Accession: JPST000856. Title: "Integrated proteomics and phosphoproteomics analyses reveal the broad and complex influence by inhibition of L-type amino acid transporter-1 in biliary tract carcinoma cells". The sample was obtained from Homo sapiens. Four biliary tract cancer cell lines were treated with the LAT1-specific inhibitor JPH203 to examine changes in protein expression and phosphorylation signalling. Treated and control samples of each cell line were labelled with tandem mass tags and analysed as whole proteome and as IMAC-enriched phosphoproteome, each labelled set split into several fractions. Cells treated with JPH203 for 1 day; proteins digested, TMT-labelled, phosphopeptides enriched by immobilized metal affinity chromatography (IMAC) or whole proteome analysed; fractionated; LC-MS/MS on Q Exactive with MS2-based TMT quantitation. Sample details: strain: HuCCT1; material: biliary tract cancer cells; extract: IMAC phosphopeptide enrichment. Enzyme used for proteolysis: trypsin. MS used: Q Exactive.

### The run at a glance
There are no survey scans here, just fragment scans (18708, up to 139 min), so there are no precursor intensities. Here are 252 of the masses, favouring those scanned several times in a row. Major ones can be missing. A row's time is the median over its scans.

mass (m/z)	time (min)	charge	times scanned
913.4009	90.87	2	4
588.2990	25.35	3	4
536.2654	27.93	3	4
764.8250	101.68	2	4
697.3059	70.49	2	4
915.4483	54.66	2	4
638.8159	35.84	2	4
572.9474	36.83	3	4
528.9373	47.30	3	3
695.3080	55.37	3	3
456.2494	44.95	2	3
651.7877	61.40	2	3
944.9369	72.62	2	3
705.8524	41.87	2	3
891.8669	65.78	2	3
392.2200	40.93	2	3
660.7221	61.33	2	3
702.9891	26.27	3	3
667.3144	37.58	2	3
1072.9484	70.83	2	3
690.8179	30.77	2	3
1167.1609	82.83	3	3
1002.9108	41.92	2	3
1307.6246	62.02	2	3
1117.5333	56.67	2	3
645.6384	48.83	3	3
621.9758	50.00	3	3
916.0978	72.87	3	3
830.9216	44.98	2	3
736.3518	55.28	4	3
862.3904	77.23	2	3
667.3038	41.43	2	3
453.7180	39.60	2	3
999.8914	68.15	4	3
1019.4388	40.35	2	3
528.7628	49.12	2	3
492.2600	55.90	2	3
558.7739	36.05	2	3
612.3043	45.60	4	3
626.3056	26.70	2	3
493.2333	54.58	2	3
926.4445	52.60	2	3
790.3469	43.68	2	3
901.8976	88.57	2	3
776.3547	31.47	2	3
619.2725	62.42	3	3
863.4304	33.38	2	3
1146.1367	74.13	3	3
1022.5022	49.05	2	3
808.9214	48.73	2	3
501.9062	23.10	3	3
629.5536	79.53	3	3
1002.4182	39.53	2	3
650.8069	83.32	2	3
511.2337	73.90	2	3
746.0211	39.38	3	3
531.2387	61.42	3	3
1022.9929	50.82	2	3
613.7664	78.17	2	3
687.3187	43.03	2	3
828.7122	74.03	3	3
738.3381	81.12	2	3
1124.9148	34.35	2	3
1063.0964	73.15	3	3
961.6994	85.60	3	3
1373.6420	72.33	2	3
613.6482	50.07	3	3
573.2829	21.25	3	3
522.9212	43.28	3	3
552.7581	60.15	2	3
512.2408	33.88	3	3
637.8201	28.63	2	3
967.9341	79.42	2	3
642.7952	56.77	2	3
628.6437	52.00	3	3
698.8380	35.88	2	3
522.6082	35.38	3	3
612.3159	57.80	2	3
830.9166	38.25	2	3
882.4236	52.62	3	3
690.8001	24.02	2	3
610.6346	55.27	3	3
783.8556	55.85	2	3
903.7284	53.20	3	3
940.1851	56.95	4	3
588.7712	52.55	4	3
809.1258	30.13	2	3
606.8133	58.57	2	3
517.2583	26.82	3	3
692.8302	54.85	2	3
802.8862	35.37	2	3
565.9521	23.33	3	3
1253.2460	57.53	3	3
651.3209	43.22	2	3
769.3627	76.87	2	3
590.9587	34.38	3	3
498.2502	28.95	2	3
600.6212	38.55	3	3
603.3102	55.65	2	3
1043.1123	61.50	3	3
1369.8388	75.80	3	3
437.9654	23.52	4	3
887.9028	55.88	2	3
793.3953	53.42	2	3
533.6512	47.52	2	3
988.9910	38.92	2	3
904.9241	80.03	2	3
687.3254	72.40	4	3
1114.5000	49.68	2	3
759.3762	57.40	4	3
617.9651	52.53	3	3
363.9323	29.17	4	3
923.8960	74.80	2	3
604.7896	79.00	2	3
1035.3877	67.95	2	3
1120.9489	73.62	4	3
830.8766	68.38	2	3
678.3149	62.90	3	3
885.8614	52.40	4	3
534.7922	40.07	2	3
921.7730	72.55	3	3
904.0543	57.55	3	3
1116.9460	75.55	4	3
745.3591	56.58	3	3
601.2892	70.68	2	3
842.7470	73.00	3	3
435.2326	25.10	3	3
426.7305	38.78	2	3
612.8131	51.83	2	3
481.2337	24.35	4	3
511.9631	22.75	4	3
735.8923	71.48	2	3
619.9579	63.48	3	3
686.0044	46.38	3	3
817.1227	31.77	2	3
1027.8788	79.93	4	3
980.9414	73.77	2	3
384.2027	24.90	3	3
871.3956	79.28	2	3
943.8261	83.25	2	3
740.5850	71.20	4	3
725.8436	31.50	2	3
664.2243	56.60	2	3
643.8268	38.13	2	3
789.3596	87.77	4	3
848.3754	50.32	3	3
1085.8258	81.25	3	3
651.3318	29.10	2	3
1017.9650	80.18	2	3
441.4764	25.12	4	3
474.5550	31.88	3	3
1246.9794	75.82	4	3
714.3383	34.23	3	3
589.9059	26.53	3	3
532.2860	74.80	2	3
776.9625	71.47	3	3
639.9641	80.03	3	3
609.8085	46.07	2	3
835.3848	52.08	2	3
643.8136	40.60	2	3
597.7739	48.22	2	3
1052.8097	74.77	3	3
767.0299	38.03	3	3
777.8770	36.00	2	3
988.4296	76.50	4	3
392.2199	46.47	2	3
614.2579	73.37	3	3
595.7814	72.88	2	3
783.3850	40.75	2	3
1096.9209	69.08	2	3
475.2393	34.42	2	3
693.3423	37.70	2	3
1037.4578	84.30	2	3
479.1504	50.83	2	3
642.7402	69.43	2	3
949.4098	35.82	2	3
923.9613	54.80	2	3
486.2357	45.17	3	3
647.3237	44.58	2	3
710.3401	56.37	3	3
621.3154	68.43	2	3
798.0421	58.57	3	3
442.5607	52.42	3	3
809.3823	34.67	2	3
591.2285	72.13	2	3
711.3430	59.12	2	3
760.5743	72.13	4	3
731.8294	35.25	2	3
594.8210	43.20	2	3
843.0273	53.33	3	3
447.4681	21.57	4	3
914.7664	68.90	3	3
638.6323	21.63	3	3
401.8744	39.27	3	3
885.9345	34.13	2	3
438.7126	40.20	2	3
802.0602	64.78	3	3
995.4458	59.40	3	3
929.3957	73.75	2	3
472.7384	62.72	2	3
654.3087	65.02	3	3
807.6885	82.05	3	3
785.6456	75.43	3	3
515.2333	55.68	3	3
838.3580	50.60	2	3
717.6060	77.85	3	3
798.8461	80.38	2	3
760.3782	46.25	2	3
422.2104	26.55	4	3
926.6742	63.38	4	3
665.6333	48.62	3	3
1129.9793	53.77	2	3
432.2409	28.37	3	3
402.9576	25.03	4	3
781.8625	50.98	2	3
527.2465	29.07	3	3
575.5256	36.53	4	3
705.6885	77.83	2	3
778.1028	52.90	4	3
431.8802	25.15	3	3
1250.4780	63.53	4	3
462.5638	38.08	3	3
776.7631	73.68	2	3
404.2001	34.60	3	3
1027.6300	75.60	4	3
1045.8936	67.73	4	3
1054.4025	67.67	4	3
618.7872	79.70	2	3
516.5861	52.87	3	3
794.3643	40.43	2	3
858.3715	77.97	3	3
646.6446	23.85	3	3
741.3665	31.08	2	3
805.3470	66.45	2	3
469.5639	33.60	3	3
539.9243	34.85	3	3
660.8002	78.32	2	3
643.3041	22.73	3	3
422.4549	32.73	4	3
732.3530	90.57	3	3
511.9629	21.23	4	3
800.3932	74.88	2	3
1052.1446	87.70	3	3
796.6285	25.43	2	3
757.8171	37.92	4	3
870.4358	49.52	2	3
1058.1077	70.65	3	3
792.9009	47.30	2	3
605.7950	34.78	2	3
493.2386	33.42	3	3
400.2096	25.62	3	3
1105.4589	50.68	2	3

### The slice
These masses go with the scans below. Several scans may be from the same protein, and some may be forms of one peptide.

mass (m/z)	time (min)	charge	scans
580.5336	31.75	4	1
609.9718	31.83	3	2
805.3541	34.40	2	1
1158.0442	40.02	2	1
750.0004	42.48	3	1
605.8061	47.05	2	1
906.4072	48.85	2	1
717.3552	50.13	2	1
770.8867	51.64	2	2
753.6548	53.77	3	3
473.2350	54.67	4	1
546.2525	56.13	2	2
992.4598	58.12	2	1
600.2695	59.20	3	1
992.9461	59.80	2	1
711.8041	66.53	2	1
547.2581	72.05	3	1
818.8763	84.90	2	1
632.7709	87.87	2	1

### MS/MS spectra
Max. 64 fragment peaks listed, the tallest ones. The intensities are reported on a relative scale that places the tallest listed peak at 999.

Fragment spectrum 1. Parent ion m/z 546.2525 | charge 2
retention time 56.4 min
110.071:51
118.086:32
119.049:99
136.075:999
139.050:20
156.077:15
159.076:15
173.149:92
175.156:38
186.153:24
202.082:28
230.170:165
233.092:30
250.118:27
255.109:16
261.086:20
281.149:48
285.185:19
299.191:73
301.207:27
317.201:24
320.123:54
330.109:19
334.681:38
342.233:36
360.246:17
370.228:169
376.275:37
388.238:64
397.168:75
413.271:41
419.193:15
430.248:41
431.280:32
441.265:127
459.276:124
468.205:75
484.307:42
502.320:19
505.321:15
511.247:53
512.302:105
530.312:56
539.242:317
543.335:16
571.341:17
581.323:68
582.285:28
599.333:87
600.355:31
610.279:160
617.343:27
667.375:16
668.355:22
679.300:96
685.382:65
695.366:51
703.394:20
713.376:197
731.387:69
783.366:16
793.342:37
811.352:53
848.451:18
What it could be:
1) [+229.1629]-S[+79.9663]AAASNYV [0.99]
Explained peaks: 136.075 = immonium Y, 539.242 = b3, 713.376 = b6-98, 370.228 = b2-98, 230.170 = cleaved tag, 610.279 = b4, 441.265 = b3-98, 512.302 = b4-98, 679.300 = b5-18, 599.333 = b5-98, 468.205 = b2, 397.168 = b1, 511.247 = a3, 811.352 = b6, 281.149 = y2, 793.342 = b6-18, 118.086 = y1, 582.285 = a4, 202.082 = int(SN), 159.076 = int(AS)

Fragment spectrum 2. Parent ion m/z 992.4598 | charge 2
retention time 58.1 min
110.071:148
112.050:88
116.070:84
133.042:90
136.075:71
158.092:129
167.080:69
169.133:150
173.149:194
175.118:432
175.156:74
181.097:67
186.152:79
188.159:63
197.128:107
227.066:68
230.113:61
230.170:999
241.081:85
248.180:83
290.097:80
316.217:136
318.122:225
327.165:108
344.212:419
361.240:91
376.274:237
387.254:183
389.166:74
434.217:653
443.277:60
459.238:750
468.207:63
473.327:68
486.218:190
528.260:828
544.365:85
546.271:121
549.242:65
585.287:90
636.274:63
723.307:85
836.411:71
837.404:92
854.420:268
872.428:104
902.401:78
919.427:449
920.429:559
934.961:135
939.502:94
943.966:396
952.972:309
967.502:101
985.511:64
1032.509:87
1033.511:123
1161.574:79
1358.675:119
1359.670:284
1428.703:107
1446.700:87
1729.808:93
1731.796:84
What it could be:
1) [+229.1629]-NDS[+79.9663]PTQIPVSSDVC[+57.0215]R [0.60]
2) [+229.1629]-NDSPT[+79.9663]QIPVSSDVC[+57.0215]R [0.40]
These differ only in where the modification sits.
Explained peaks for the leading candidate: 230.170 = cleaved tag, 528.260 = b3-98, 459.238 = b2, 434.217 = y3, 919.427 = y8, 175.118 = y1, 344.212 = b1, 854.420 = b6-98, 318.122 = y2-17, 486.218 = int(PVSSD), 169.133 = int(PV-28), 316.217 = a1, 158.092 = y1-17, 1358.675 = y12, 327.165 = int(PTQ), 197.128 = int(PV), 967.502 = b7-98, 585.287 = int(PVSSDV), 133.042 = immonium C(cam), 1032.509 = y9, 723.307 = y6, 290.097 = int(SSD), 902.401 = y8-17, 389.166 = int(VSSD), 549.242 = y4, 636.274 = y5, 230.113 = int(TQ)

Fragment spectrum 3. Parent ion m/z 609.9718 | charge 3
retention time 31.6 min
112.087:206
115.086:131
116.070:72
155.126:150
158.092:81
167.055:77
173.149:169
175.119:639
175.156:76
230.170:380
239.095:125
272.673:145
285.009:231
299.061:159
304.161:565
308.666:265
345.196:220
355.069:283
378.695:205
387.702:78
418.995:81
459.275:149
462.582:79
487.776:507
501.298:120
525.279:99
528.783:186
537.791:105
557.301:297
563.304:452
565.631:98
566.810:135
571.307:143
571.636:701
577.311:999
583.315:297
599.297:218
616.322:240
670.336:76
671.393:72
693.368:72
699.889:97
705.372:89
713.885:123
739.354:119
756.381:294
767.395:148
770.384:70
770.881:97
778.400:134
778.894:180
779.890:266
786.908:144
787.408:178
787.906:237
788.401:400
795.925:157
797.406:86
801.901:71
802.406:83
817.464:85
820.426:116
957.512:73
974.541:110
What it could be:
1) [+229.1629]-DRDAS[+79.9663]PSK[+229.1629]EER [0.99]
Explained peaks: 577.311 = prec-98^3, 175.119 = y1, 304.161 = y2, 487.776 = y6^2, 230.170 = cleaved tag, 756.381 = b5-98, 308.666 = b3^2, 616.322 = b3, 345.196 = b1, 599.297 = b3-17, 112.087 = immonium R-17, 378.695 = b5-98^2, 713.885 = b9-98^2, 501.298 = b2, 974.541 = y6, 158.092 = y1-17, 670.336 = b4-17, 957.512 = y6-17, 671.393 = int(PSK[+229.1629]E), 693.368 = y10-98^2

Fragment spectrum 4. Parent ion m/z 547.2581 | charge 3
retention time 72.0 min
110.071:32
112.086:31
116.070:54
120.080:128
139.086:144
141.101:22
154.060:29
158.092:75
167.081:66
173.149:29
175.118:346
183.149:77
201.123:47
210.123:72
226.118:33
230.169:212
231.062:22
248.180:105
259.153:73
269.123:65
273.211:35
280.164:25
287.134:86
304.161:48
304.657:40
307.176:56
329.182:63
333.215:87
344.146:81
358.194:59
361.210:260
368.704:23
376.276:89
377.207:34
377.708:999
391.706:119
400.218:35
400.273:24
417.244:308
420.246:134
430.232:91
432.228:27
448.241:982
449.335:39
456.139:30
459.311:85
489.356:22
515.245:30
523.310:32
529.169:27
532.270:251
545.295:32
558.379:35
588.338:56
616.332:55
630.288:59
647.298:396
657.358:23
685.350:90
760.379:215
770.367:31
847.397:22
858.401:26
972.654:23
What it could be:
1) [+229.1629]-MSPAS[+79.9663]PIDDIER [0.99]
Explained peaks: 448.241 = b2, 647.298 = y5, 175.118 = y1, 417.244 = y3, 361.210 = b1, 532.270 = y4, 760.379 = y6, 230.169 = cleaved tag, 420.246 = a2, 430.232 = b2-18, 685.350 = b5-98, 333.215 = a1, 287.134 = y2-17, 344.146 = int(IDD), 158.092 = y1-17, 588.338 = a4, 616.332 = b4, 304.161 = y2, 400.218 = y3-17, 545.295 = b3, 112.086 = immonium R-17, 515.245 = y4-17, 231.062 = int(DD)

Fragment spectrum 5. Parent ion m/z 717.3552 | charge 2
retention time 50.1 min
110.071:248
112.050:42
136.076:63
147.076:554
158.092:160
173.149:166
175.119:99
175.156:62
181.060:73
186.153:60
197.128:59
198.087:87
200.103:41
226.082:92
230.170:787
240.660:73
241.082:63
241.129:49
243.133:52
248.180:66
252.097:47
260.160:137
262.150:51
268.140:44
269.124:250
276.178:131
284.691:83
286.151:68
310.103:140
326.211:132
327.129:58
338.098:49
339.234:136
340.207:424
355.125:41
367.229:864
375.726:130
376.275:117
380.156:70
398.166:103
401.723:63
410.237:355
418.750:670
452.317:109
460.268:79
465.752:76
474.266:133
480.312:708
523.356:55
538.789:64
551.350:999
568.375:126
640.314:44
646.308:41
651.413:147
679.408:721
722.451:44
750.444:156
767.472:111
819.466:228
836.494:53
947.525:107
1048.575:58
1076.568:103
What it could be:
1) [+229.1629]-HLAQAS[+79.9663]QELQ [0.99]
Explained peaks: 551.350 = b3, 367.229 = b1, 230.170 = cleaved tag, 679.408 = b4, 480.312 = b2, 147.076 = y1, 410.237 = b6-98^2, 110.071 = immonium H, 819.466 = b6-98, 750.444 = b5, 651.413 = a4, 260.160 = y2, 339.234 = a1, 474.266 = b7-98^2, 375.726 = b5^2, 452.317 = a2, 947.525 = b7-98, 1076.568 = b8-98, 538.789 = b8-98^2, 523.356 = a3, 243.133 = y2-17, 722.451 = a5, 200.103 = int(AQ)

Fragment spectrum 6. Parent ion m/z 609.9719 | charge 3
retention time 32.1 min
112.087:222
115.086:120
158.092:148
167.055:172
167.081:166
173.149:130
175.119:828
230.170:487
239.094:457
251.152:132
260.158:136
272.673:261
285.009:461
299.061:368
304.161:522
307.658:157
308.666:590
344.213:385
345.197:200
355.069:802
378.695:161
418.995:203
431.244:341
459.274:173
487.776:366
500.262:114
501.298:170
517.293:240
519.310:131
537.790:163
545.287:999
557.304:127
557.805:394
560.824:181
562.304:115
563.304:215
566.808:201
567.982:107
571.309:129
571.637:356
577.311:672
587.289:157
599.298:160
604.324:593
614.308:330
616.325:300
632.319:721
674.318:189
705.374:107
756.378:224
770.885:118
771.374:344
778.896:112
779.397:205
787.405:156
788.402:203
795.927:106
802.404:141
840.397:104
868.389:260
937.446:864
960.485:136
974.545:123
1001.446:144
The same precursor as scan 3. Shared peaks include that scan's b1, b2, b3, b3^2, y1, y2, y6 and y6^2.
What it could be:
1) [+229.1629]-DRDAS[+79.9663]PSK[+229.1629]EER [0.99]
Explained peaks: 175.119 = y1, 577.311 = prec-98^3, 308.666 = b3^2, 304.161 = y2, 230.170 = cleaved tag, 557.805 = y8-98^2, 487.776 = y6^2, 616.325 = b3, 756.378 = b5-98, 112.087 = immonium R-17, 345.197 = b1, 501.298 = b2, 378.695 = b5-98^2, 599.298 = b3-17, 158.092 = y1-17, 251.152 = b2^2, 974.545 = y6

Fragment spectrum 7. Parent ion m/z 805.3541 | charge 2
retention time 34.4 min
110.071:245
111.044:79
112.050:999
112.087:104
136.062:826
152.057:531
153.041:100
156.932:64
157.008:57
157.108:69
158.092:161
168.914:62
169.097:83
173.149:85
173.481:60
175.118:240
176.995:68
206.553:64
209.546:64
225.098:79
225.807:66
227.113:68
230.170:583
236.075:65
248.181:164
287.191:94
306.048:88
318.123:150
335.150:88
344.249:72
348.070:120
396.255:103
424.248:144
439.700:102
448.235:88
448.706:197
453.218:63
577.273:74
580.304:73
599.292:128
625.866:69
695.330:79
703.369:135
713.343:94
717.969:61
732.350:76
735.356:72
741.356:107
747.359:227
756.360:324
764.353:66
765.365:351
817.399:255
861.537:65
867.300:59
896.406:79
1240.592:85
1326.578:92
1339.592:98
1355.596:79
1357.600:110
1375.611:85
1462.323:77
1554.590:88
What it could be:
1) [+229.1629]-GHSS[+79.9663]DSNPAIC[+57.0215]R [0.70]
2) [+229.1629]-GHS[+79.9663]SDSNPAIC[+57.0215]R [0.30]
These differ only in where the modification sits.
Explained peaks for the leading candidate: 230.170 = cleaved tag, 756.360 = prec-98^2, 817.399 = y7, 110.071 = immonium H, 175.118 = y1, 448.706 = b7-98^2, 158.092 = y1-17, 318.123 = y2-17, 424.248 = b2, 599.292 = y5-17, 112.087 = immonium R-17, 396.255 = a2, 287.191 = b1, 713.343 = y6-17, 448.235 = y3, 335.150 = y2, 695.330 = b5-98, 896.406 = b7-98, 580.304 = b4-98, 157.108 = y1-18

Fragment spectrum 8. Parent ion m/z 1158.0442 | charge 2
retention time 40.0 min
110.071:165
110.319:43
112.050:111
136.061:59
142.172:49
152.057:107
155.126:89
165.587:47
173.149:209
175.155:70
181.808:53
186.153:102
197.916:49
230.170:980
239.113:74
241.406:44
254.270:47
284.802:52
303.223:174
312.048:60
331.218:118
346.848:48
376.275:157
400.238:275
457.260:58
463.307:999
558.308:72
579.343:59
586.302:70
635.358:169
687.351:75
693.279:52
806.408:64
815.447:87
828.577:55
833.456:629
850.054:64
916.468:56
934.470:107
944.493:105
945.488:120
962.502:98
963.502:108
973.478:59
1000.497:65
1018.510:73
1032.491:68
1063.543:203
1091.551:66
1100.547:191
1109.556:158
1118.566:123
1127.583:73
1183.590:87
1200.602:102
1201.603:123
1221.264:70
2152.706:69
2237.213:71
What it could be:
1) [+229.1629]-TS[+79.9663]GETTQTHTEPTGDSK[+229.1629] [0.55]
2) [+229.1629]-TSGETTQT[+79.9663]HTEPTGDSK[+229.1629] [0.45]
These differ only in where the modification sits.
Explained peaks for the leading candidate: 463.307 = y2, 230.170 = cleaved tag, 833.456 = y6, 400.238 = b2-98, 1063.543 = y8, 303.223 = a1, 635.358 = y4, 110.071 = immonium H, 376.275 = y1, 1201.603 = y9 isotope, 945.488 = y7-18 isotope, 331.218 = b1, 963.502 = y7 isotope, 944.493 = y7-18, 1200.602 = y9, 962.502 = y7, 815.447 = y6-18, 1183.590 = y9-17, 687.351 = b5-98, 239.113 = int(TH), 586.302 = b4-98, 457.260 = b3-98, 916.468 = b7-98

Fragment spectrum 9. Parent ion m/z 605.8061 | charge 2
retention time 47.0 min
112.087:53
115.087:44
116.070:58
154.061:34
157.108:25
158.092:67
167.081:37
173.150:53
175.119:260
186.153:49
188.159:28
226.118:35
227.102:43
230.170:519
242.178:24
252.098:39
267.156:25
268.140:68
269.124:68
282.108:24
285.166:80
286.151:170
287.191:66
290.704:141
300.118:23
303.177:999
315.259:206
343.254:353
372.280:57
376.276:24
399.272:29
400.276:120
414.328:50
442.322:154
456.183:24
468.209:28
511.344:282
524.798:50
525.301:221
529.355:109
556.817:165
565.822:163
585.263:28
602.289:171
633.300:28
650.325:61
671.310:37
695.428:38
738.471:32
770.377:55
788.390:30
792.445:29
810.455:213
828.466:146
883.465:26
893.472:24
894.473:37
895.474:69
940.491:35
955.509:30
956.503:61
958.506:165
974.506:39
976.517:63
What it could be:
1) [+229.1629]-LVS[+79.9663]PSDQR [0.99]
Explained peaks: 303.177 = y2, 230.170 = cleaved tag, 343.254 = b1, 511.344 = b3-98, 175.119 = y1, 810.455 = b6-98, 315.259 = a1, 602.289 = y5, 286.151 = y2-17, 556.817 = prec-98^2, 442.322 = b2, 285.166 = y2-18, 158.092 = y1-17, 770.377 = y7-98, 112.087 = immonium R-17, 414.328 = a2, 695.428 = b5-98, 671.310 = y6-98, 585.263 = y5-17, 157.108 = y1-18, 282.108 = int(PSD-18), 300.118 = int(PSD)

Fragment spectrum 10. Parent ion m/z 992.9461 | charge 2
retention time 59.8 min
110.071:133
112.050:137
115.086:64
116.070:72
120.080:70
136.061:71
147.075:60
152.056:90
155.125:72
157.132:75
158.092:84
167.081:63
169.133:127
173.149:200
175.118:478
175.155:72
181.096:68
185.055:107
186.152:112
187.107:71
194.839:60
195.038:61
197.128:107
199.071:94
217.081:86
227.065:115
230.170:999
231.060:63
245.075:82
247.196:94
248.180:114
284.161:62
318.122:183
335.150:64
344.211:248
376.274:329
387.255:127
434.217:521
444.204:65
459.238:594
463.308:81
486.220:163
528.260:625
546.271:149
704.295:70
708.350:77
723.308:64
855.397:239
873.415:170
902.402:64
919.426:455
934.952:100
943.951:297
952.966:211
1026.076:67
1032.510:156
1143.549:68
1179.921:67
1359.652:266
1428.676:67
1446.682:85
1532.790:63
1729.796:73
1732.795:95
What it could be:
1) [+229.1629]-NDSPT[+79.9663]Q[+0.9840]IPVSSDVC[+57.0215]R [0.85]
2) other [0.15]
Explained peaks: 230.170 = cleaved tag, 528.260 = b3-18, 459.238 = b2, 434.217 = y3, 175.118 = y1, 919.426 = y8, 943.951 = prec-98^2, 344.211 = b1, 855.397 = b6-98, 318.122 = y2-17, 486.220 = int(PVSSD), 1032.510 = y9, 546.271 = b3, 169.133 = int(PV-28), 197.128 = int(PV), 158.092 = y1-17, 187.107 = int(VS), 1143.549 = y10-18, 1428.676 = y13-98, 723.308 = y6, 902.402 = y8-17, 335.150 = y2, 284.161 = int(PVS)

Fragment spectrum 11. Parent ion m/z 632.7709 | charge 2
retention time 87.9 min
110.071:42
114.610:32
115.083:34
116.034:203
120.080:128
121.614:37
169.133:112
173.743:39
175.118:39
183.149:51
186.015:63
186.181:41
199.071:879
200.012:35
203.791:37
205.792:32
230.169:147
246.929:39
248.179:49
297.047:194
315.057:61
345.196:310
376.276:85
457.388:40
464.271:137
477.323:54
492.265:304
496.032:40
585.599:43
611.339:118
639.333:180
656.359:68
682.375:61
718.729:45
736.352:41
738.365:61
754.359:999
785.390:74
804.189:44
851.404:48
What it could be:
1) [+229.1629]-DFFDPVES[+79.9663] [0.99]
Explained peaks: 754.359 = b4, 345.196 = b1, 492.265 = b2, 297.047 = y2-18, 639.333 = b3, 230.169 = cleaved tag, 464.271 = a2, 120.080 = immonium F, 611.339 = a3, 186.015 = y1, 315.057 = y2, 851.404 = b5, 736.352 = b4-18

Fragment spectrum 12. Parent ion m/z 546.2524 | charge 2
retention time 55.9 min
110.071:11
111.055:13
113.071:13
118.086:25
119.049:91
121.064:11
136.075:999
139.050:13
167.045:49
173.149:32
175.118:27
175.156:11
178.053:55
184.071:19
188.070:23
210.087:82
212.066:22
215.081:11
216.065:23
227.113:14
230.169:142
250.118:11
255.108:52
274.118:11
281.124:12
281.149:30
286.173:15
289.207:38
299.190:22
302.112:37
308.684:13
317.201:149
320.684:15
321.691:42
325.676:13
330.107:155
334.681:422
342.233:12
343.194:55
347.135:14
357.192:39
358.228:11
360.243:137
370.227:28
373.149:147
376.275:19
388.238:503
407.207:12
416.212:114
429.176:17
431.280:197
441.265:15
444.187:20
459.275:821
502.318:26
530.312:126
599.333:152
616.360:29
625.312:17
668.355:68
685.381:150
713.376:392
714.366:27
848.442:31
What it could be:
1) [+229.1629]-SAAAS[+79.9663]NYV [0.99]
Explained peaks: 136.075 = immonium Y, 459.275 = b3, 388.238 = b2, 713.376 = b6-98, 431.280 = a3, 599.333 = b5-98, 317.201 = b1, 230.169 = cleaved tag, 360.243 = a2, 530.312 = b4, 289.207 = a1, 281.149 = y2, 370.227 = b2-18, 502.318 = a4, 118.086 = y1, 441.265 = b3-18

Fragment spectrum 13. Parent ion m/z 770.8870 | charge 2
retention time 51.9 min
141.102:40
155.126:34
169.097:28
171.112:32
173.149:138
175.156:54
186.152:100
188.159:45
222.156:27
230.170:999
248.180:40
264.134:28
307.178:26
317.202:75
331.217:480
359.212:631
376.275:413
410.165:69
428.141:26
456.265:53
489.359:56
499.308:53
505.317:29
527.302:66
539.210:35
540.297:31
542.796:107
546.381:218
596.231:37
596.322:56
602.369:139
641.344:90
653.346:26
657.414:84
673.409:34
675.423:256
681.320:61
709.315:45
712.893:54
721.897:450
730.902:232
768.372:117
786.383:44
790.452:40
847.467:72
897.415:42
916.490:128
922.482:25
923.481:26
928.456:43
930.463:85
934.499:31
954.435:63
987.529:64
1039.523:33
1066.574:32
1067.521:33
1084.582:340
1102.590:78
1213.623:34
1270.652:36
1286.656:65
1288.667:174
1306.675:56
What it could be:
1) [+229.1629]-EPAS[+79.9663]GDEGIK[+229.1629] [0.99]
Explained peaks: 230.170 = cleaved tag, 359.212 = b1, 331.217 = a1, 721.897 = prec-98^2, 376.275 = y1, 1084.582 = y9-98, 675.423 = y4, 546.381 = y3, 916.490 = y7-98, 768.372 = b6-98, 542.796 = y9-98^2, 657.414 = y4-18, 847.467 = y6, 527.302 = b3, 987.529 = y8-98, 954.435 = b8-98, 489.359 = y2, 596.322 = b4-98, 456.265 = b2, 499.308 = a3, 897.415 = b7-98, 790.452 = y5, 141.102 = int(PA-28), 1067.521 = b9-98, 171.112 = int(GI), 169.097 = int(PA), 653.346 = b5-98

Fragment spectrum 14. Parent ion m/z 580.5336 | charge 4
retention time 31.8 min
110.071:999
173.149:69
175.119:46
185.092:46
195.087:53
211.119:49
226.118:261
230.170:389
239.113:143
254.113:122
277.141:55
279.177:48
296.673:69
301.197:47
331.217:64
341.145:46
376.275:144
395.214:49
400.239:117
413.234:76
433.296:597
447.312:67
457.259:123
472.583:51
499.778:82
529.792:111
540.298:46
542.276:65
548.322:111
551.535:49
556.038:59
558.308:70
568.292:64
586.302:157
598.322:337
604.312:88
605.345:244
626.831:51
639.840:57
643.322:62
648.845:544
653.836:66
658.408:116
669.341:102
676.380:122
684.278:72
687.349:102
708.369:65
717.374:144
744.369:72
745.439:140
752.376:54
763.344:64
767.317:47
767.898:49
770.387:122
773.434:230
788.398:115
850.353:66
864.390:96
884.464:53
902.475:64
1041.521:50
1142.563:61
What it could be:
1) [+229.1629]-TS[+79.9663]GETTHTHREPAGDGK[+229.1629] [0.95]
Explained peaks: 110.071 = immonium H, 433.296 = y2, 648.845 = y10^2, 230.170 = cleaved tag, 598.322 = y9^2, 226.118 = int(PAG), 605.345 = y4, 773.434 = y6, 586.302 = b4-98, 717.374 = y11^2, 376.275 = y1, 239.113 = int(TH), 457.259 = b3-98, 676.380 = y5, 400.239 = b2-98, 788.398 = b6-98, 529.792 = y8^2, 548.322 = y3, 687.349 = b5-98, 684.278 = b4, 708.369 = y11-18^2, 331.217 = b1, 902.475 = y7, 556.038 = prec-98^4, 639.840 = y10-18^2, 884.464 = y7-18, 211.119 = int(TH-28), 395.214 = int(THR), 767.898 = y12^2, 767.317 = b5-18, 341.145 = int(PAGD)

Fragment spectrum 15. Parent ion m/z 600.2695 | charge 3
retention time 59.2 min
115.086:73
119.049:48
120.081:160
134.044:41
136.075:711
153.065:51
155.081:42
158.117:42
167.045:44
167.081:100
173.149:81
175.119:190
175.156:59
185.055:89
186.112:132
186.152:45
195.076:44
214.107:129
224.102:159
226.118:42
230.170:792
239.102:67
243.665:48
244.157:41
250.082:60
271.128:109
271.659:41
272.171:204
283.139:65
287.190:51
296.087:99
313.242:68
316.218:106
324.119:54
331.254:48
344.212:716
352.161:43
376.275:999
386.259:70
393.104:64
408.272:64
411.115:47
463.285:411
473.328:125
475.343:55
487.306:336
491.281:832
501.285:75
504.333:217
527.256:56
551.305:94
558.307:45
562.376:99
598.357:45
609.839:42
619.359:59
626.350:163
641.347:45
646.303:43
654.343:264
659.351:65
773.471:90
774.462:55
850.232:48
What it could be:
1) [+229.1629]-NFYES[+79.9663]DDDQK[+229.1629] [0.98]
Explained peaks: 376.275 = y1, 491.281 = b2, 230.170 = cleaved tag, 344.212 = b1, 136.075 = immonium Y, 463.285 = a2, 487.306 = y2-17, 654.343 = b3, 504.333 = y2, 626.350 = a3, 120.081 = immonium F, 316.218 = a1, 619.359 = y3, 244.157 = y2-17^2

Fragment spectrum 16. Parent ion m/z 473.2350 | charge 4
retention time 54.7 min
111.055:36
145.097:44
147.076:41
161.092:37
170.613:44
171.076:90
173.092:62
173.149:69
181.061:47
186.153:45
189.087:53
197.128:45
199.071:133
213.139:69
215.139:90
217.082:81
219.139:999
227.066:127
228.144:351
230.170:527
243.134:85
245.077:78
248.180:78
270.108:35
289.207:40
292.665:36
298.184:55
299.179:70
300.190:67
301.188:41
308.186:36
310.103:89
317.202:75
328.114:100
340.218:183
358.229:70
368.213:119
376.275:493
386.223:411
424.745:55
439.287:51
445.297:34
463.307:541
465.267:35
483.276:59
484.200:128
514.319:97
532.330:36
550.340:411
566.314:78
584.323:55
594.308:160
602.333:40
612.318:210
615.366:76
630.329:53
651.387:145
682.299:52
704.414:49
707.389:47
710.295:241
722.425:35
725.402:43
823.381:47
What it could be:
1) [+229.1629]-SS[+79.9663]PELEDTATSSK[+229.1629] [0.98]
Explained peaks: 463.307 = y2, 230.170 = cleaved tag, 376.275 = y1, 550.340 = y3, 386.223 = b2-98, 710.295 = b4, 612.318 = b4-98, 651.387 = y4, 484.200 = b2, 317.202 = b1, 483.276 = b3-98, 682.299 = a4, 704.414 = y5-18, 823.381 = b5, 725.402 = b5-98, 289.207 = a1, 532.330 = y3-18, 722.425 = y5, 445.297 = y2-18

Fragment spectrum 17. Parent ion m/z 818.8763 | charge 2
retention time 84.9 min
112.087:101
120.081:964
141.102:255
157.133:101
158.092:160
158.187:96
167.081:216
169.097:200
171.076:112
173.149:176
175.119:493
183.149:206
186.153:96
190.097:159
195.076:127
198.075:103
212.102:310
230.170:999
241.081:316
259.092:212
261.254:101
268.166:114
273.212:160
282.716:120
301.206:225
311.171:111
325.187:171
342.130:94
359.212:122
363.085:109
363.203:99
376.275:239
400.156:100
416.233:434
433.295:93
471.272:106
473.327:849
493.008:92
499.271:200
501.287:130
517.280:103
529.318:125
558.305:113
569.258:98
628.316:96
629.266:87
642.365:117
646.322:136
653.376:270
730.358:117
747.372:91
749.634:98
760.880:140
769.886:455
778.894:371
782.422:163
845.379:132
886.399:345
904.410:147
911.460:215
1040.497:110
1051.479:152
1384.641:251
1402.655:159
What it could be:
1) [+229.1629]-ADT[+79.9663]EEEFLAFR [0.99]
Explained peaks: 230.170 = cleaved tag, 120.081 = immonium F, 175.119 = y1, 769.886 = prec-98^2, 416.233 = b2, 886.399 = b6-98, 653.376 = y5, 301.206 = b1, 911.460 = y7, 499.271 = b3-98, 782.422 = y6, 158.092 = y1-17, 273.212 = a1, 1040.497 = y8, 112.087 = immonium R-17, 569.258 = a3, 628.316 = b4-98

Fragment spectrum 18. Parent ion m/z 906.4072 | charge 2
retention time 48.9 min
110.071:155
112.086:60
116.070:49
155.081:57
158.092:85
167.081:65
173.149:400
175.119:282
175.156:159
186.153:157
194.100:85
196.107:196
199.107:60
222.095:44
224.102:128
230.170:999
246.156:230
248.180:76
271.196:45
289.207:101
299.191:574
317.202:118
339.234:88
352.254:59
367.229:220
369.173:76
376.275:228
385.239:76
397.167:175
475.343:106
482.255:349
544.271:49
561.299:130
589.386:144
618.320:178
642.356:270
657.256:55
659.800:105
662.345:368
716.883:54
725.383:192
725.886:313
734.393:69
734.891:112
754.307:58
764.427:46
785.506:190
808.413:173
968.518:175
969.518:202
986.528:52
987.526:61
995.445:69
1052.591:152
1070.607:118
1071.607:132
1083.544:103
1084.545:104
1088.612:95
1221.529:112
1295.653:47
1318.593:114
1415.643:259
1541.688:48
What it could be:
1) [+229.1629]-S[+79.9663]PPPESMDTPTSTR [0.99]
Explained peaks: 230.170 = cleaved tag, 662.345 = y6, 175.119 = y1, 1415.643 = y13, 397.167 = b1, 561.299 = y5, 1318.593 = y12, 1221.529 = y11, 659.800 = y12^2, 158.092 = y1-17, 369.173 = a1, 995.445 = y9, 112.086 = immonium R-17, 544.271 = y5-17

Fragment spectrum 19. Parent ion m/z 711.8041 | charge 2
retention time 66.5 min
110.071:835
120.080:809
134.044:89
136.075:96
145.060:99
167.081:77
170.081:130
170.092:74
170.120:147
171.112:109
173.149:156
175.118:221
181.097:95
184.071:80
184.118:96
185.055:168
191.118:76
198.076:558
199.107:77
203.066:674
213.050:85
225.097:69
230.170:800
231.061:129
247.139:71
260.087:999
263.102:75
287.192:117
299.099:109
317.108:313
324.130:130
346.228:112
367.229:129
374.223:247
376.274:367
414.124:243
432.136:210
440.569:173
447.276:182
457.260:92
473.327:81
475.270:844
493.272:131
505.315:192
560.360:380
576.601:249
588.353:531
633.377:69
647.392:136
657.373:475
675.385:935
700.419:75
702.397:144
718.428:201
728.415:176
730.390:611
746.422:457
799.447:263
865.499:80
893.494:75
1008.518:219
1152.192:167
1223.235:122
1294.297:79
What it could be:
1) [+229.1629]-GSTISAFDGGS[+79.9663]D [0.99]
Explained peaks: 260.087 = y3-98, 675.385 = b5, 475.270 = b3, 120.080 = immonium F, 230.170 = cleaved tag, 203.066 = y2-98, 588.353 = b4, 657.373 = b5-18, 746.422 = b6, 560.360 = a4, 317.108 = y4-98, 374.223 = b2, 1008.518 = b8, 432.136 = y5-98, 718.428 = a6, 447.276 = a3, 728.415 = b6-18, 647.392 = a5, 287.192 = b1, 346.228 = a2, 457.260 = b3-18, 134.044 = y1, 865.499 = a7, 263.102 = int(FD), 893.494 = b7

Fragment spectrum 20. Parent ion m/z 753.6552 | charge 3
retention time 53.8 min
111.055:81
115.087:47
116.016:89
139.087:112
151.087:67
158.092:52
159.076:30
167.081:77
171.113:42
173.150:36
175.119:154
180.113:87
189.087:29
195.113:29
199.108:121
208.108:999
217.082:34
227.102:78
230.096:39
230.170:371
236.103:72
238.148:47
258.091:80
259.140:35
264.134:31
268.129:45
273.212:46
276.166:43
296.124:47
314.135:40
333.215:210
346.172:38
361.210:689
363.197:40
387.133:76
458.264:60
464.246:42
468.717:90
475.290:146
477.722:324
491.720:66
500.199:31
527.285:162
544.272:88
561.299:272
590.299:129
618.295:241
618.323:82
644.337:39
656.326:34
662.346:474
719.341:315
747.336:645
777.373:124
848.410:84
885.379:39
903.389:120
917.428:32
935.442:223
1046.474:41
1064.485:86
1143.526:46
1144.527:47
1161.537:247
What it could be:
1) [+229.1629]-MPC[+57.0215]ESS[+79.9663]PPESADTPTSTR [0.90]
2) [+229.1629]-MPC[+57.0215]ES[+79.9663]SPPESADTPTSTR [0.10]
These differ only in where the modification sits.
Explained peaks for the leading candidate: 361.210 = b1, 747.336 = b4, 662.346 = y6, 230.170 = cleaved tag, 719.341 = a4, 561.299 = y5, 1161.537 = y11, 618.295 = b3, 935.442 = y9, 333.215 = a1, 175.119 = y1, 590.299 = a3, 777.373 = y7, 199.108 = int(TP), 903.389 = b6-98, 544.272 = y5-17, 1064.485 = y10, 848.410 = y8, 258.091 = int(PC[+57.0215]), 227.102 = int(PE), 387.133 = int(PC[+57.0215]E), 458.264 = b2, 158.092 = y1-17, 296.124 = int(PES-18), 1144.527 = y11-18 isotope, 1143.526 = y11-18, 276.166 = y2, 171.113 = int(TP-28), 464.246 = y4, 1046.474 = y10-18, 363.197 = y3, 314.135 = int(PES), 230.096 = int(PC[+57.0215]-28), 644.337 = y6-18, 346.172 = y3-17, 259.140 = y2-17, 217.082 = int(ES), 917.428 = y9-18, 500.199 = int(PESAD), 159.076 = int(SA), 189.087 = int(TS), 195.113 = int(PP)

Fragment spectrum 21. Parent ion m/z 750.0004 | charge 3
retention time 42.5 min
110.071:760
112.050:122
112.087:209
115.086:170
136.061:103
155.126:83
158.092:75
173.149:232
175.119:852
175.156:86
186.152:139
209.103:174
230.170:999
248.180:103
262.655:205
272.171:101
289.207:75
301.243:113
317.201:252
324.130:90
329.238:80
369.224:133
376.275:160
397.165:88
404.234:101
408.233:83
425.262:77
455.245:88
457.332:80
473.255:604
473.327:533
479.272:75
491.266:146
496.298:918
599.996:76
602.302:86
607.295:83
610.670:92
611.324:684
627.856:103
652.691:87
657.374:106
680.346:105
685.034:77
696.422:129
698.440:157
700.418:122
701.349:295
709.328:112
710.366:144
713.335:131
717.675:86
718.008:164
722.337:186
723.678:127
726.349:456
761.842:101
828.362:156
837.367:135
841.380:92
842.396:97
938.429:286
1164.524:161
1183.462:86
What it could be:
1) [+229.1629]-SSS[+79.9663]PC[+57.0215]RTPEPDNDAHLR [0.90]
Explained peaks: 230.170 = cleaved tag, 496.298 = y4, 175.119 = y1, 110.071 = immonium H, 611.324 = y5, 473.255 = b3-98, 317.201 = b1, 112.087 = immonium R-17, 713.335 = b11-98^2, 404.234 = b2, 324.130 = int(DAH), 607.295 = b9-98^2, 408.233 = y3-17, 425.262 = y3, 289.207 = a1, 158.092 = y1-17, 479.272 = y4-17

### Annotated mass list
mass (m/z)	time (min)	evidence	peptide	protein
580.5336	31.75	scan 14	[+229.1629]-TS[+79.9663]GETTHTHREPAGDGK[+229.1629]	MKI67
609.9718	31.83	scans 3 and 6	[+229.1629]-DRDAS[+79.9663]PSK[+229.1629]EER	DDX23
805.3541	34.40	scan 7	[+229.1629]-GHSS[+79.9663]DSNPAIC[+57.0215]R (site uncertain)	RRP12
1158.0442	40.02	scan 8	[+229.1629]-TS[+79.9663]GETTQTHTEPTGDSK[+229.1629] (site uncertain)	MKI67
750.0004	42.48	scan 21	[+229.1629]-SSS[+79.9663]PC[+57.0215]RTPEPDNDAHLR	-
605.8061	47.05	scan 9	[+229.1629]-LVS[+79.9663]PSDQR	PTPN14
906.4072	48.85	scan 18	[+229.1629]-S[+79.9663]PPPESMDTPTSTR	MKI67
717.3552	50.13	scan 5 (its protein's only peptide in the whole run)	[+229.1629]-HLAQAS[+79.9663]QELQ	PCSK9 (rests on one peptide)
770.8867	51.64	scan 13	[+229.1629]-EPAS[+79.9663]GDEGIK[+229.1629]	MKI67
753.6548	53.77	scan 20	[+229.1629]-MPC[+57.0215]ESS[+79.9663]PPESADTPTSTR (site uncertain)	MKI67
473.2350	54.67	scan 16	[+229.1629]-SS[+79.9663]PELEDTATSSK[+229.1629]	MKI67
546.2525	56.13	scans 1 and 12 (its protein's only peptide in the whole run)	[+229.1629]-S[+79.9663]AAASNYV	CLDN4 (rests on one peptide)
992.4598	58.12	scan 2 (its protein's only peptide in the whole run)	[+229.1629]-NDS[+79.9663]PTQIPVSSDVC[+57.0215]R (site uncertain)	TBC1D15 (rests on one peptide)
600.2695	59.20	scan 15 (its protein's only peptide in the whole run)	[+229.1629]-NFYES[+79.9663]DDDQK[+229.1629]	AP3B1 (rests on one peptide)
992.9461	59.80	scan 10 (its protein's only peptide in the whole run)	[+229.1629]-NDSPT[+79.9663]Q[+0.9840]IPVSSDVC[+57.0215]R	TBC1D15 (rests on one peptide)
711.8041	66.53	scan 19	[+229.1629]-GSTISAFDGGS[+79.9663]D	MAX
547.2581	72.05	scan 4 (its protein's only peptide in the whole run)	[+229.1629]-MSPAS[+79.9663]PIDDIER	EAF2 (rests on one peptide)
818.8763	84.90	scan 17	[+229.1629]-ADT[+79.9663]EEEFLAFR	MKI67
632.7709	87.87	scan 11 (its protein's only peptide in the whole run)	[+229.1629]-DFFDPVES[+79.9663]	MPHOSPH10 (rests on one peptide)

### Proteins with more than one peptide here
- Scans 8, 13, 14, 16, 17, 18 and 20: 7 peptides of Proliferation marker protein Ki-67 (MKI67, P46013). These scans cover residues 1047-1063, 1371-1388, 1762-1772, 2105-2118, 2504-2520, 2635-2644 and 2827-2839 of its 3256 residues.